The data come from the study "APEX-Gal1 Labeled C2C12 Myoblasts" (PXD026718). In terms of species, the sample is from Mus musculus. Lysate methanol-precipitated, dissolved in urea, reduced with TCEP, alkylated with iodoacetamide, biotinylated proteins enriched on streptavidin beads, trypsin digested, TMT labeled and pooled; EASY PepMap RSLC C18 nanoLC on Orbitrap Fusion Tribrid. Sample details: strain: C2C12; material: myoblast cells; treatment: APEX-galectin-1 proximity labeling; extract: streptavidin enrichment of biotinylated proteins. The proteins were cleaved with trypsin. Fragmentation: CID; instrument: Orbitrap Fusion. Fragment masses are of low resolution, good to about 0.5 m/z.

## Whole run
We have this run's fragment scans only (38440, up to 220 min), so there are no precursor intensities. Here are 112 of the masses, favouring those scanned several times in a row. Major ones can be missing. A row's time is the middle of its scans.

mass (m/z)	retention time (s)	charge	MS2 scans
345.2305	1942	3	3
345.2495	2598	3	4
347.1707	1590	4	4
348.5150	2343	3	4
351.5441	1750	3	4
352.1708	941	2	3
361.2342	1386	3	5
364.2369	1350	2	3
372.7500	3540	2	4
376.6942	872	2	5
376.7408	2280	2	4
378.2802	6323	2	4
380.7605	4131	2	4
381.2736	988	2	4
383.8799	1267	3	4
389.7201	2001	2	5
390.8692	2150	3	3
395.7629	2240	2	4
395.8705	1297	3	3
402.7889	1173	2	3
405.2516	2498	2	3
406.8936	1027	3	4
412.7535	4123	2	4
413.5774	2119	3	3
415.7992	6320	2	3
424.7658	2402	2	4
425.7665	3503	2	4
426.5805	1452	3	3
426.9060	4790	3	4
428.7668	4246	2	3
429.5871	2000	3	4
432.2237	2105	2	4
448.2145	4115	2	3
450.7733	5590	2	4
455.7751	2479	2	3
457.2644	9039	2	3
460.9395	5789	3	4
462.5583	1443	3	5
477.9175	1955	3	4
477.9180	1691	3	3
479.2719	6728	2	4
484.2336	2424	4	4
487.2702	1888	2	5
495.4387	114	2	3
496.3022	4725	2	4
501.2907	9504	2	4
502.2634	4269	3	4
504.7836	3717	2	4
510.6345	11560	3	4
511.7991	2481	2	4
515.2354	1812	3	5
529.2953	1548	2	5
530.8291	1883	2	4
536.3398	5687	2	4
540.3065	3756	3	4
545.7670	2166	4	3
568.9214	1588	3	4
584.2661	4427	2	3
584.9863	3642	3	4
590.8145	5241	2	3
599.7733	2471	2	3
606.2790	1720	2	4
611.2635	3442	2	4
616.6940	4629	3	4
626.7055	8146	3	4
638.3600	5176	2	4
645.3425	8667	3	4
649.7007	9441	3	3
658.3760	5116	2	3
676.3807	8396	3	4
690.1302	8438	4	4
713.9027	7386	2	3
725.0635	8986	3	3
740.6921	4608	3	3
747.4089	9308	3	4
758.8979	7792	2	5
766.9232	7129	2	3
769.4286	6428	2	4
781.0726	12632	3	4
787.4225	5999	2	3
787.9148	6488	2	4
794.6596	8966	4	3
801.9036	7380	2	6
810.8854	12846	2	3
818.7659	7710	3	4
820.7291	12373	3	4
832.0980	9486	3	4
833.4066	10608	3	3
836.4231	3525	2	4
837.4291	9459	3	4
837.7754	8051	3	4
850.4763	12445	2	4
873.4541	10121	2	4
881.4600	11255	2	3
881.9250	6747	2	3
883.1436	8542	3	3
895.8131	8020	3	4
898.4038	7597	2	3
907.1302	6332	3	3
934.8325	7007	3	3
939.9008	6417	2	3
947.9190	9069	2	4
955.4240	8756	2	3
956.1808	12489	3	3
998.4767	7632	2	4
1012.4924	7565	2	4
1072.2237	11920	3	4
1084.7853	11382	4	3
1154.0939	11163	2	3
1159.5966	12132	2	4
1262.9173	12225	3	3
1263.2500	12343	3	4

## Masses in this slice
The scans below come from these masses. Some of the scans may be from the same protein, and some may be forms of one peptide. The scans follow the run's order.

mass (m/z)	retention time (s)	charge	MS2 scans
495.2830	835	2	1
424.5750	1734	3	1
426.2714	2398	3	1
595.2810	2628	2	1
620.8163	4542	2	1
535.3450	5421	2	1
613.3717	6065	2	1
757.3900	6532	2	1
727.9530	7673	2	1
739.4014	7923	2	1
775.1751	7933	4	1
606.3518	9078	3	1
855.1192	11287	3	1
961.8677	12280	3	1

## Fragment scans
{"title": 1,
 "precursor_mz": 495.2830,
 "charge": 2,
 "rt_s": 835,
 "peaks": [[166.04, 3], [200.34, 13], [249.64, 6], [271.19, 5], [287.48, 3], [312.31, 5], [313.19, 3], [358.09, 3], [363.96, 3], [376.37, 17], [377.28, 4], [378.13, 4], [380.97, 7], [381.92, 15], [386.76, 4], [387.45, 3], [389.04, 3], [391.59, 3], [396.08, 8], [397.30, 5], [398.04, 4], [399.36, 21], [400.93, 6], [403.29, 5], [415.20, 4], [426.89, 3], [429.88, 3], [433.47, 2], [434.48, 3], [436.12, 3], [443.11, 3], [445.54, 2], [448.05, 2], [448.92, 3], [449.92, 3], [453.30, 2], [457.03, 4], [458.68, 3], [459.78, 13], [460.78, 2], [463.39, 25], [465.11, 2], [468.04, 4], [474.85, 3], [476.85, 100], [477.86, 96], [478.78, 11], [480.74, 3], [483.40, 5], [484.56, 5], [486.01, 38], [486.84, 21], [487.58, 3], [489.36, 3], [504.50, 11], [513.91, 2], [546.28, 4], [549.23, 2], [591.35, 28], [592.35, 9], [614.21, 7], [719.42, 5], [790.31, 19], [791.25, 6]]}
Plausible peptides:
#1 AQAQSQK[TMT6plex] [99%]
Source protein: Large ribosomal subunit protein eL34 (Rpl34, Q9D1R9) (or a close relative)
Peaks accounted for: [(591.35, "y3"), (399.36, "b4"), (790.31, "y5"), (376.37, "y1"), (459.78, "y6 2+"), (200.34, "b2"), (504.50, "y2"), (592.35, "y3 13C"), (614.21, "b6"), (791.25, "y5 13C"), (719.42, "y4"), (271.19, "b3"), (377.28, "y1 13C")]

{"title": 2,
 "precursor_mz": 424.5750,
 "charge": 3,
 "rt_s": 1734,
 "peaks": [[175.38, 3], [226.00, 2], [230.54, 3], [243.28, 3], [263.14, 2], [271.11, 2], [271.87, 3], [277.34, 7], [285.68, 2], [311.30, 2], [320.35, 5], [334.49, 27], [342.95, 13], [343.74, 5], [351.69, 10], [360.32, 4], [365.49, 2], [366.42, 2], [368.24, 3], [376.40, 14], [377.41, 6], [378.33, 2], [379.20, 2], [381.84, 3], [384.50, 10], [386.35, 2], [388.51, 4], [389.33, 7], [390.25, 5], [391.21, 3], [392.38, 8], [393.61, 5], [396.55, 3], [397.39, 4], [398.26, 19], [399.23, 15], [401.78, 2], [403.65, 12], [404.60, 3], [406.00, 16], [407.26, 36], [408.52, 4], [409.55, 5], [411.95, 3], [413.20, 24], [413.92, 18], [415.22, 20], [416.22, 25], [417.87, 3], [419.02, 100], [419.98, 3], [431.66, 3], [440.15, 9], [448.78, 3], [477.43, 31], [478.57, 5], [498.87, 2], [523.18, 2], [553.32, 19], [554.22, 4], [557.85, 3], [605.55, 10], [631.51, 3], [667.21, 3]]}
Plausible peptides:
#1 [TMT6plex]-GEHNQTK[TMT6plex] [55%]
Source protein: LIM domain and actin-binding protein 1 (Lima1, Q9ERG0), if the peptide is right
Peaks accounted for: [(419.02, "precursor-H2O 3+"), (477.43, "y2"), (334.49, "b4 2+"), (416.22, "b2"), (553.32, "b3"), (398.26, "b5 2+ or b2-H2O"), (376.40, "y1"), (605.55, "y3"), (478.57, "y2 13C"), (554.22, "b3 13C")]

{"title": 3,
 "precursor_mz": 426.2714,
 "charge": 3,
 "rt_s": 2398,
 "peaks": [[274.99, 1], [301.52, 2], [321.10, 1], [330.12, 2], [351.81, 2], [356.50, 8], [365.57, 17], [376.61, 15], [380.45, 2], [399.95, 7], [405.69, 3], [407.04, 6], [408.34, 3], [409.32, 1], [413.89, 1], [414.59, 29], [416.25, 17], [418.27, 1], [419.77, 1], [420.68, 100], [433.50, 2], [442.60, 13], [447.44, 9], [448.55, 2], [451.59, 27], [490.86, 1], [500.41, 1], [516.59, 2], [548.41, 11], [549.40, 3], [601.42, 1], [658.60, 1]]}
Plausible peptides:
#1 K[TMT6plex]AAGTATAK[TMT6plex] [20%]
#2 [TMT6plex]-KAAGTATAK[TMT6plex] [20%]
Source protein: Histone H1.4 (H1-4, P43274), if the peptide is right
Fragments explained for the first candidate: [(420.68, "precursor-H2O 3+"), (451.59, "b8 2+ or y8-H2O 2+"), (365.57, "b6 2+"), (376.61, "y1"), (442.60, "b8-H2O 2+"), (548.41, "y3"), (447.44, "y2"), (356.50, "b6-H2O 2+"), (407.04, "b7-H2O 2+"), (549.40, "y3 13C"), (448.55, "y2 13C")]

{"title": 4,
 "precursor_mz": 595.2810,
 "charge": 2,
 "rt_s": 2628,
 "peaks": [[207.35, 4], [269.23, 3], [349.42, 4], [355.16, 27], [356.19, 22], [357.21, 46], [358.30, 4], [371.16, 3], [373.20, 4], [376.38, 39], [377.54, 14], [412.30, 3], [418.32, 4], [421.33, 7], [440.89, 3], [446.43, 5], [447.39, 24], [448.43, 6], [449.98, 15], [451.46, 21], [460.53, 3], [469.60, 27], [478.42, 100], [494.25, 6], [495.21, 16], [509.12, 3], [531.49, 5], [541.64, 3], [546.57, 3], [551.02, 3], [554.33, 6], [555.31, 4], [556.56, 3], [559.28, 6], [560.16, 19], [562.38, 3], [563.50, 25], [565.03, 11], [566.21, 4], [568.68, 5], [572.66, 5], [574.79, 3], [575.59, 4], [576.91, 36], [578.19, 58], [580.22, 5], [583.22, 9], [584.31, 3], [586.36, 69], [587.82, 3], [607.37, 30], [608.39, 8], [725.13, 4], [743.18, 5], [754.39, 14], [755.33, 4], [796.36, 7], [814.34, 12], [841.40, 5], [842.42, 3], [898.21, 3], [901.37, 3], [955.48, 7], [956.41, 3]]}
Plausible peptides:
#1 AYGGSM[Oxidation]C[Carbamidomethyl]AK[TMT6plex] [99%]
Source protein: Large ribosomal subunit protein eL34 (Rpl34, Q9D1R9)
Peaks accounted for: [(478.42, "y7 2+"), (586.36, "precursor-H2O 2+"), (376.38, "y1"), (607.37, "y3"), (447.39, "y2"), (560.16, "y8 2+"), (449.98, "y6 2+"), (754.39, "y4"), (377.54, "y1 13C"), (814.34, "b8"), (583.22, "b6"), (608.39, "y3 13C"), (955.48, "y7"), (796.36, "b8-H2O"), (448.43, "y2 13C"), (841.40, "y5"), (743.18, "b7"), (755.33, "y4 13C"), (584.31, "b6 13C"), (842.42, "y5 13C"), (956.41, "y7 13C")]

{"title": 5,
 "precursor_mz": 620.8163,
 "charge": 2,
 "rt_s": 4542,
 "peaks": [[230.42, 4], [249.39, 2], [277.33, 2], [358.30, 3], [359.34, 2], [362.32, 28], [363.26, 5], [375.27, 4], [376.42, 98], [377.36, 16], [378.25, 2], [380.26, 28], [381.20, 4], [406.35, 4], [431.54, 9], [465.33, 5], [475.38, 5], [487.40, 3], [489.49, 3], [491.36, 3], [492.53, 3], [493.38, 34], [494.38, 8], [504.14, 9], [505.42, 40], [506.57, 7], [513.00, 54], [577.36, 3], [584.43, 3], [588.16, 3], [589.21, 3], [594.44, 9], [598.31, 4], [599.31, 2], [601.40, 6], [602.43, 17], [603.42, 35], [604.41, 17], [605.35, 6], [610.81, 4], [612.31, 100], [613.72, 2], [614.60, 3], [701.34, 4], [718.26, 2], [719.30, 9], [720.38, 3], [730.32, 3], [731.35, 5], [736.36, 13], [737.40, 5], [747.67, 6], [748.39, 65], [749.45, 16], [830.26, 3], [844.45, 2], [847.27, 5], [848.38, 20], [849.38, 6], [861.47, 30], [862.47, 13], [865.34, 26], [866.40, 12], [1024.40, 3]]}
Plausible peptides:
#1 DTYLENEK[TMT6plex] [99%]
Source protein: Dolichyl-diphosphooligosaccharide--protein glycosyltransferase subunit 1 (Rpn1, Q91YQ5)
Peaks accounted for: [(376.42, "y1"), (748.39, "y4"), (513.00, "y6 2+"), (505.42, "y2"), (493.38, "b4"), (861.47, "y5"), (380.26, "b3"), (362.32, "b3-H2O"), (865.34, "b7"), (848.38, "b7-NH3"), (602.43, "y3-NH3"), (377.36, "y1 13C"), (749.45, "y4 13C"), (736.36, "b6"), (862.47, "y5 13C"), (866.40, "b7 13C"), (431.54, "y5 2+"), (719.30, "b6-NH3"), (594.44, "a5"), (494.38, "b4 13C"), (506.57, "y2 13C"), (601.40, "y3-H2O"), (849.38, "b7-NH3 13C"), (731.35, "y4-NH3"), (465.33, "a4"), (737.40, "b6 13C"), (363.26, "b3-H2O 13C"), (847.27, "b7-H2O"), (475.38, "b4-H2O"), (381.20, "b3 13C"), (358.30, "y1-H2O"), (487.40, "y2-H2O"), (720.38, "b6-NH3 13C"), (718.26, "b6-H2O"), (844.45, "y5-NH3")]

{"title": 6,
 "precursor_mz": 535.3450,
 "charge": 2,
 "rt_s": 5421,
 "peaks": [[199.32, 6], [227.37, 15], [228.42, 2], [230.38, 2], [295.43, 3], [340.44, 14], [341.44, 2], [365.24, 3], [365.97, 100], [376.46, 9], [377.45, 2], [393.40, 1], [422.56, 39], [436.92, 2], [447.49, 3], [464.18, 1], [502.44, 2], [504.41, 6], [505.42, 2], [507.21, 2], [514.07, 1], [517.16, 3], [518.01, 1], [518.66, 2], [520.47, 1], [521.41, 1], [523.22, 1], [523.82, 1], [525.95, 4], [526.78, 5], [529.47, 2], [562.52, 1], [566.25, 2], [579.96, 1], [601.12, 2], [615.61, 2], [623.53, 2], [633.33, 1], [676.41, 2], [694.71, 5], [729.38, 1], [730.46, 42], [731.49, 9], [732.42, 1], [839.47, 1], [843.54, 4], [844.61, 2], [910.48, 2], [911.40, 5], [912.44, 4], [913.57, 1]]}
Plausible peptides:
#1 IILPEGAK[TMT6plex] [99%]
Source protein: Dolichyl-diphosphooligosaccharide--protein glycosyltransferase subunit 1 (Rpn1, Q91YQ5)
Peaks accounted for: [(365.97, "y5 2+"), (730.46, "y5"), (422.56, "y6 2+"), (227.37, "b2"), (340.44, "b3"), (731.49, "y5 13C"), (376.46, "y1"), (199.32, "a2"), (504.41, "y3"), (694.71, "b7"), (843.54, "y6"), (447.49, "y2"), (676.41, "b7-H2O"), (505.42, "y3 13C"), (377.45, "y1 13C"), (844.61, "y6 13C")]

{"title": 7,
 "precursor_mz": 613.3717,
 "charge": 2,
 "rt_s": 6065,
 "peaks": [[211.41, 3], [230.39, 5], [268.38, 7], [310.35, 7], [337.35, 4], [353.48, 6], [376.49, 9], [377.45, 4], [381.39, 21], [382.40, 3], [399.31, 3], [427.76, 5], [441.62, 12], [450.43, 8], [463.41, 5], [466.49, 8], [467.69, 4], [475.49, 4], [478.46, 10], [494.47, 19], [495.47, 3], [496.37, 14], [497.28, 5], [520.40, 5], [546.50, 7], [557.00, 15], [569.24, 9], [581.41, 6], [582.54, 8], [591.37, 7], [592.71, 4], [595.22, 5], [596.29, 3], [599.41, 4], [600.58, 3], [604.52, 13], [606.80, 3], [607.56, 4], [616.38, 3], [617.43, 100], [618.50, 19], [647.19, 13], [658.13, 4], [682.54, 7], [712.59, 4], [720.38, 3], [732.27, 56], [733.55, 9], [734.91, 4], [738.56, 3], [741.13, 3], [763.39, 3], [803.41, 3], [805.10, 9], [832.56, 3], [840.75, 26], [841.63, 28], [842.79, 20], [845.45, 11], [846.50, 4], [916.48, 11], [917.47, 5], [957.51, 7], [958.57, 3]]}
Plausible peptides:
#1 LPVALDPGSK[TMT6plex] [99%]
Source protein: Dolichyl-diphosphooligosaccharide--protein glycosyltransferase subunit 1 (Rpn1, Q91YQ5)
Peaks accounted for: [(617.43, "y4"), (732.27, "y5"), (381.39, "b4"), (494.47, "b5"), (618.50, "y4 13C"), (557.00, "y9 2+"), (604.52, "precursor-H2O 2+"), (845.45, "y6"), (916.48, "y7"), (376.49, "y1"), (466.49, "a5"), (310.35, "b3"), (591.37, "b6-H2O"), (353.48, "a4"), (520.40, "y3"), (917.47, "y7 13C"), (463.41, "y2"), (846.50, "y6 13C"), (599.41, "y4-H2O"), (495.47, "b5 13C"), (211.41, "b2"), (832.56, "b9-H2O"), (382.40, "b4 13C"), (763.39, "b8")]

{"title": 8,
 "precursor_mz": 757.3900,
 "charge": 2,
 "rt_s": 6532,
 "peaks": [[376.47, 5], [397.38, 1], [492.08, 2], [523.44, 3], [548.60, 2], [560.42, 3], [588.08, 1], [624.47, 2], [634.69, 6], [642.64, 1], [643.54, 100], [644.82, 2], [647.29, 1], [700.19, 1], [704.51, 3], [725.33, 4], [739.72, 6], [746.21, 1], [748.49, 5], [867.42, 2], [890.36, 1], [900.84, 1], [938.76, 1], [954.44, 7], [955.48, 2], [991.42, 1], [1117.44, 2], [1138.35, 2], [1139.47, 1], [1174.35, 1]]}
Plausible peptides:
#1 DIPAYSQDTFK[TMT6plex] [99%]
Source protein: Dolichyl-diphosphooligosaccharide--protein glycosyltransferase subunit 1 (Rpn1, Q91YQ5)
Peaks accounted for: [(643.54, "y9 2+"), (954.44, "y6"), (748.49, "precursor-H2O 2+"), (376.47, "y1"), (560.42, "b5"), (523.44, "y2"), (955.48, "y6 13C"), (867.42, "y5"), (1117.44, "y7"), (624.47, "y3"), (991.42, "b9"), (647.29, "b6")]

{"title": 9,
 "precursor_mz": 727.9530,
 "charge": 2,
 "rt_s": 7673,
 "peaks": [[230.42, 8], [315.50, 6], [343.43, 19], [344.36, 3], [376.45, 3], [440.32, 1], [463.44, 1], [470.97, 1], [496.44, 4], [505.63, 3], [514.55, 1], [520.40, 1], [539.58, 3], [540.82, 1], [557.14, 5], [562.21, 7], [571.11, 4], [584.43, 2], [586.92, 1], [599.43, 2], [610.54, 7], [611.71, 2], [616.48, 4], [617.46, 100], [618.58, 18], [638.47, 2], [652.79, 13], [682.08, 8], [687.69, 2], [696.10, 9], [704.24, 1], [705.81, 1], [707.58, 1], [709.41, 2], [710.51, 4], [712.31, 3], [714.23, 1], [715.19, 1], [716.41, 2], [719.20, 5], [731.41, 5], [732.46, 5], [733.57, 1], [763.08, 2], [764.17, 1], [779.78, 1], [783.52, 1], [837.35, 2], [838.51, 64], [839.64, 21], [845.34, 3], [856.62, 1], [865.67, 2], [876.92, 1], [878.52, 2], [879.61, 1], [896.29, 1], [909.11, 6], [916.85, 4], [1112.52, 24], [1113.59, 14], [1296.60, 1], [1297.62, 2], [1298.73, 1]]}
Relative to scan 7, the neutral mass is about 229.16 Da heavier. Recurring here: scan 7's y1, y4, y5 and y9 2+. Shifted by that mass: scan 7's b3 to 539.58, b4 to 610.54.
Plausible peptides:
#1 [TMT6plex]-LPVALDPGSK[TMT6plex] [99%]
Source protein: Dolichyl-diphosphooligosaccharide--protein glycosyltransferase subunit 1 (Rpn1, Q91YQ5)
Peaks accounted for: [(617.46, "y4"), (838.51, "b6"), (1112.52, "y9"), (839.64, "b6 13C"), (343.43, "b1"), (618.58, "y4 13C"), (1113.59, "y9 13C"), (610.54, "b4"), (315.50, "a1"), (719.20, "precursor-H2O 2+"), (557.14, "y9 2+"), (732.46, "y5"), (376.45, "y1"), (539.58, "b3"), (611.71, "b4 13C"), (733.57, "y5 13C")]

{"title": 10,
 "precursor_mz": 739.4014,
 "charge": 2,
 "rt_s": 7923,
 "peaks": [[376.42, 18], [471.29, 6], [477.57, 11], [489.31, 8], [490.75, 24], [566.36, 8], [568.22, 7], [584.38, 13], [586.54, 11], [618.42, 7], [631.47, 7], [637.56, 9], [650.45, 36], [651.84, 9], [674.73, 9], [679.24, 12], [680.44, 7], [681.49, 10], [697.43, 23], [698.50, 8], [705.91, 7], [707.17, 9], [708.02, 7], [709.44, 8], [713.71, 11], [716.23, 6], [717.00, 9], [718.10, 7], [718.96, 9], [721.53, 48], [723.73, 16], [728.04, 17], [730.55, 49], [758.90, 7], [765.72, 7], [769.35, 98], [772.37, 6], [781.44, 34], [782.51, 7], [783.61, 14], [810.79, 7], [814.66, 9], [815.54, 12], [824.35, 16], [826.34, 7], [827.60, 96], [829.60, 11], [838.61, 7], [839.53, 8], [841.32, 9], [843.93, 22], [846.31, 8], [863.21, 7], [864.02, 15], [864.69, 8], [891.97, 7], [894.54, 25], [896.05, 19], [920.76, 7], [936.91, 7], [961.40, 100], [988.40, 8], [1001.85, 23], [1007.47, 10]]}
Plausible peptides:
#1 ELEVLLMC[Carbamidomethyl]NK[TMT6plex] [99%]
Source protein: Large ribosomal subunit protein eL32 (Rpl32, P62911)
Peaks accounted for: [(730.55, "precursor-H2O 2+"), (650.45, "y3"), (781.44, "y4"), (894.54, "y5"), (697.43, "b6"), (376.42, "y1"), (584.38, "b5"), (1007.47, "y6"), (698.50, "b6 13C"), (566.36, "b5-H2O"), (988.40, "b8"), (782.51, "y4 13C"), (618.42, "y8 2+"), (471.29, "b4")]

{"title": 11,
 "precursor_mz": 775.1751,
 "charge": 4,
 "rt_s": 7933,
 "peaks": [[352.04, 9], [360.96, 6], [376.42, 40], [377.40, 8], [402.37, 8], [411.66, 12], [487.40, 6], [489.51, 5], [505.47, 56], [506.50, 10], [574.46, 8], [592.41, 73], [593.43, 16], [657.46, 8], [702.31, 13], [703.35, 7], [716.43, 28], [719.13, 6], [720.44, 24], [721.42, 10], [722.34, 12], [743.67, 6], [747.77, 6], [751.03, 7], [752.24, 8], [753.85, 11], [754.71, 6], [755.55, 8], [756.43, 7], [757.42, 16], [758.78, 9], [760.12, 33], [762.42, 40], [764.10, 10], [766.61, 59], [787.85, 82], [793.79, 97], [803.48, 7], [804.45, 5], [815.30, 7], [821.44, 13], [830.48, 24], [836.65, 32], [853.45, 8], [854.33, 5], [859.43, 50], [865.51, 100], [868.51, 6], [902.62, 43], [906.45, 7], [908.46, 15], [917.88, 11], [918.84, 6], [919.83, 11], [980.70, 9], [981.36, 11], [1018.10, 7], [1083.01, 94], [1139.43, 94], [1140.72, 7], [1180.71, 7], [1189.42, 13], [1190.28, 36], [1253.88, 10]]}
Plausible peptides:
#1 ISVVVETVYTHVLHPYPTQITQSEK[TMT6plex] [90%]
Source protein: Dolichyl-diphosphooligosaccharide--protein glycosyltransferase subunit 1 (Rpn1, Q91YQ5)
Peaks accounted for: [(865.51, "b23 3+"), (793.79, "b21 3+"), (1083.01, "b19 2+"), (1139.43, "b20 2+"), (592.41, "y3"), (505.47, "y2"), (376.42, "y1"), (760.12, "b20 3+"), (720.44, "y4"), (593.43, "y3 13C"), (908.46, "b24 3+"), (821.44, "y5"), (722.34, "b19 3+"), (919.83, "b16 2+"), (1253.88, "b22 2+"), (506.50, "y2 13C"), (721.42, "y4 13C"), (574.46, "y3-H2O"), (377.40, "y1 13C"), (803.48, "y5-H2O"), (1180.71, "b21-H2O 2+"), (360.96, "y4 2+"), (487.40, "y2-H2O")]

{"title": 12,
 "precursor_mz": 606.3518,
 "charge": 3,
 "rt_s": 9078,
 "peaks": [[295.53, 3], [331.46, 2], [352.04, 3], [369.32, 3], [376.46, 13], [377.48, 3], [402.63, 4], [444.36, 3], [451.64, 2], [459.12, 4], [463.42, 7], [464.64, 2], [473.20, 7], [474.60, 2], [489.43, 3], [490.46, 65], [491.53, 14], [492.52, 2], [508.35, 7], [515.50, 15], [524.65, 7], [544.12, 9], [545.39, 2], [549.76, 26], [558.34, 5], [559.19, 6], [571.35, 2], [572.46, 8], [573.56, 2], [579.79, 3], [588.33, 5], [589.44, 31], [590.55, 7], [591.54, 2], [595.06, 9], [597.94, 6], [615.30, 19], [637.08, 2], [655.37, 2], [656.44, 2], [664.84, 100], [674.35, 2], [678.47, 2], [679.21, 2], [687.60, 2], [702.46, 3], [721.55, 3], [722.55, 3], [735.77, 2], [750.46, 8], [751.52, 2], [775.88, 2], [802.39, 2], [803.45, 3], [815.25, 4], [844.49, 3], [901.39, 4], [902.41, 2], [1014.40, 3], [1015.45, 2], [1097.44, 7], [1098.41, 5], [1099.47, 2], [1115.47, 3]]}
Plausible peptides:
#1 VAC[Carbamidomethyl]ITEQVLTLVNK[TMT6plex] [99%]
Source protein: Dolichyl-diphosphooligosaccharide--protein glycosyltransferase subunit 1 (Rpn1, Q91YQ5)
Peaks accounted for: [(664.84, "b12 2+"), (490.46, "y2"), (589.44, "y3"), (615.30, "b11 2+"), (491.53, "y2 13C"), (376.46, "y1"), (572.46, "y8 2+ or y3-NH3"), (590.55, "y3 13C"), (444.36, "b4"), (702.46, "y4"), (721.55, "b13 2+"), (377.48, "y1 13C"), (637.08, "y9 2+"), (656.44, "b6-H2O"), (802.39, "b7"), (545.39, "b5")]

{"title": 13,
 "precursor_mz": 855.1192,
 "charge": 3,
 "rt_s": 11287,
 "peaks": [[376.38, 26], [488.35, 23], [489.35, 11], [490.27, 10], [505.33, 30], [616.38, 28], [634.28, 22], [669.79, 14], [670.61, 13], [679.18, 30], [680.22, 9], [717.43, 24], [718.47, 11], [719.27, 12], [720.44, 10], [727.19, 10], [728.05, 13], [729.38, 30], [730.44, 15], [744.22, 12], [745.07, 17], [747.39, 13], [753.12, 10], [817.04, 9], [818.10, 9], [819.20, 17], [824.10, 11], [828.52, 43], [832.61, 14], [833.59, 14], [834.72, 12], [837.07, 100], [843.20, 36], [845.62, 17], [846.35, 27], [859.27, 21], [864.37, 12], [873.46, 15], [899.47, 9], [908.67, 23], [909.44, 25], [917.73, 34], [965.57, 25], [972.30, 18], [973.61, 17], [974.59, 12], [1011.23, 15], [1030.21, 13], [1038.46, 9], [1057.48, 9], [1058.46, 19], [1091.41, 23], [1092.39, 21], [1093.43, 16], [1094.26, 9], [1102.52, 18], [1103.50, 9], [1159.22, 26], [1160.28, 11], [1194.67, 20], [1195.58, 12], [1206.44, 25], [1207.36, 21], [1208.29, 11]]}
Plausible peptides:
#1 [TMT6plex]-DSWVFGGIDPTTGTAVLQEIAR isolated at M+1 [90%]
Source protein: N-acetylated-alpha-linked acidic dipeptidase 2 (Naalad2, Q9CZR2)
Peaks accounted for: [(828.52, "y7"), (917.73, "b16 2+"), (729.38, "y6"), (679.18, "y13 2+"), (616.38, "y5"), (1159.22, "b20 2+"), (717.43, "b4"), (488.35, "y4"), (908.67, "b16-H2O 2+"), (1194.67, "b21 2+"), (1102.52, "b19 2+"), (730.44, "y6 13C"), (832.61, "b14 2+"), (864.37, "b5"), (718.47, "b4 13C"), (899.47, "y8")]

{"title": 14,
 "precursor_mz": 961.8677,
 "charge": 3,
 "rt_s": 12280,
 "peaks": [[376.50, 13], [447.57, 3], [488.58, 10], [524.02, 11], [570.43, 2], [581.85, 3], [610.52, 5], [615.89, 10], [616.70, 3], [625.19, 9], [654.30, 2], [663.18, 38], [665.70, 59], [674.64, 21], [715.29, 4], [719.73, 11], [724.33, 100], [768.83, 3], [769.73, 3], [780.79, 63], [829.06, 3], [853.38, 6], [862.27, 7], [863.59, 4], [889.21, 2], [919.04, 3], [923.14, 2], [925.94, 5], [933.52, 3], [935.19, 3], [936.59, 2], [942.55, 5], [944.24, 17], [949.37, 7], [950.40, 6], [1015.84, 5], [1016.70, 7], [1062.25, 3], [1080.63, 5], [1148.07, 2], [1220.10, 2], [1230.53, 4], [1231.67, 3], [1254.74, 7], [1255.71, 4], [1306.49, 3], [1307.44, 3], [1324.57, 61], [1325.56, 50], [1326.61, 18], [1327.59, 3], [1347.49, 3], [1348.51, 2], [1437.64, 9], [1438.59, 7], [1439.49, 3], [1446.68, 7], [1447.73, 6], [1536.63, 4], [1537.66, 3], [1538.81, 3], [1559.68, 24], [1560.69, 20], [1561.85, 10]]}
Plausible peptides:
#1 [TMT6plex]-GALVYELADSVVIPFNIQDYAK[TMT6plex] [99%]
Source protein: N-acetylated-alpha-linked acidic dipeptidase 2 (Naalad2, Q9CZR2)
Peaks accounted for: [(724.33, "b12 2+"), (780.79, "b13 2+"), (1324.57, "y9"), (665.70, "b11-H2O 2+"), (1325.56, "y9 13C"), (663.18, "y9 2+"), (1559.68, "b13"), (674.64, "b11 2+"), (1560.69, "b13 13C"), (524.02, "b8 2+"), (719.73, "y10 2+"), (488.58, "b7 2+"), (1437.64, "y10"), (625.19, "b10 2+"), (1438.59, "y10 13C"), (949.37, "y6-NH3"), (862.27, "b6"), (1446.68, "b12"), (1447.73, "b12 13C"), (853.38, "y5"), (1536.63, "y11"), (1230.53, "b10-H2O"), (768.83, "y11 2+"), (1537.66, "y11 13C"), (1231.67, "b10-H2O 13C"), (1306.49, "y9-H2O"), (1347.49, "b11"), (1307.44, "y9-H2O 13C"), (829.06, "b14 2+"), (570.43, "b4"), (1348.51, "b11 13C")]

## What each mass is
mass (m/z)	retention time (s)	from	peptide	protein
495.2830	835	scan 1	AQAQSQK[TMT6plex]	Rpl34 (or a close relative)
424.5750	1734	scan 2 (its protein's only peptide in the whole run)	[TMT6plex]-GEHNQTK[TMT6plex] (uncertain)	Lima1, if the peptide is right (rests on one peptide)
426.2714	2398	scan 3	K[TMT6plex]AAGTATAK[TMT6plex] (only a guess)	H1-4, if the peptide is right
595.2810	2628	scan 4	AYGGSM[Oxidation]C[Carbamidomethyl]AK[TMT6plex]	Rpl34
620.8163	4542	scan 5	DTYLENEK[TMT6plex]	Rpn1
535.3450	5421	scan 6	IILPEGAK[TMT6plex]	Rpn1
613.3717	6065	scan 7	LPVALDPGSK[TMT6plex]	Rpn1
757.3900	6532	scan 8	DIPAYSQDTFK[TMT6plex]	Rpn1
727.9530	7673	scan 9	[TMT6plex]-LPVALDPGSK[TMT6plex]	Rpn1
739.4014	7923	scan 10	ELEVLLMC[Carbamidomethyl]NK[TMT6plex]	Rpl32
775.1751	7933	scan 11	ISVVVETVYTHVLHPYPTQITQSEK[TMT6plex]	Rpn1
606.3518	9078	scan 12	VAC[Carbamidomethyl]ITEQVLTLVNK[TMT6plex]	Rpn1
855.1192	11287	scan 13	[TMT6plex]-DSWVFGGIDPTTGTAVLQEIAR isolated at M+1	Naalad2
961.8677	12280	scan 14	[TMT6plex]-GALVYELADSVVIPFNIQDYAK[TMT6plex]	Naalad2

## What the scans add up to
- Scans 1 and 4: 2 peptides of Large ribosomal subunit protein eL34 (Rpl34, Q9D1R9). These scans cover residues 77-85 and 109-115 of its 117 residues. 1 of the peptides could also come from a close relative.
- Scans 5, 6, 7, 8, 9, 11 and 12: 6 peptides of Dolichyl-diphosphooligosaccharide--protein glycosyltransferase subunit 1 (Rpn1, Q91YQ5). These scans cover residues 118-152, 206-216, 373-380, 476-489 and 581-588 of its 608 residues.
- Scans 13 and 14: 2 peptides of N-acetylated-alpha-linked acidic dipeptidase 2 (Naalad2, Q9CZR2). These scans cover residues 369-390 and 571-592 of its 740 residues.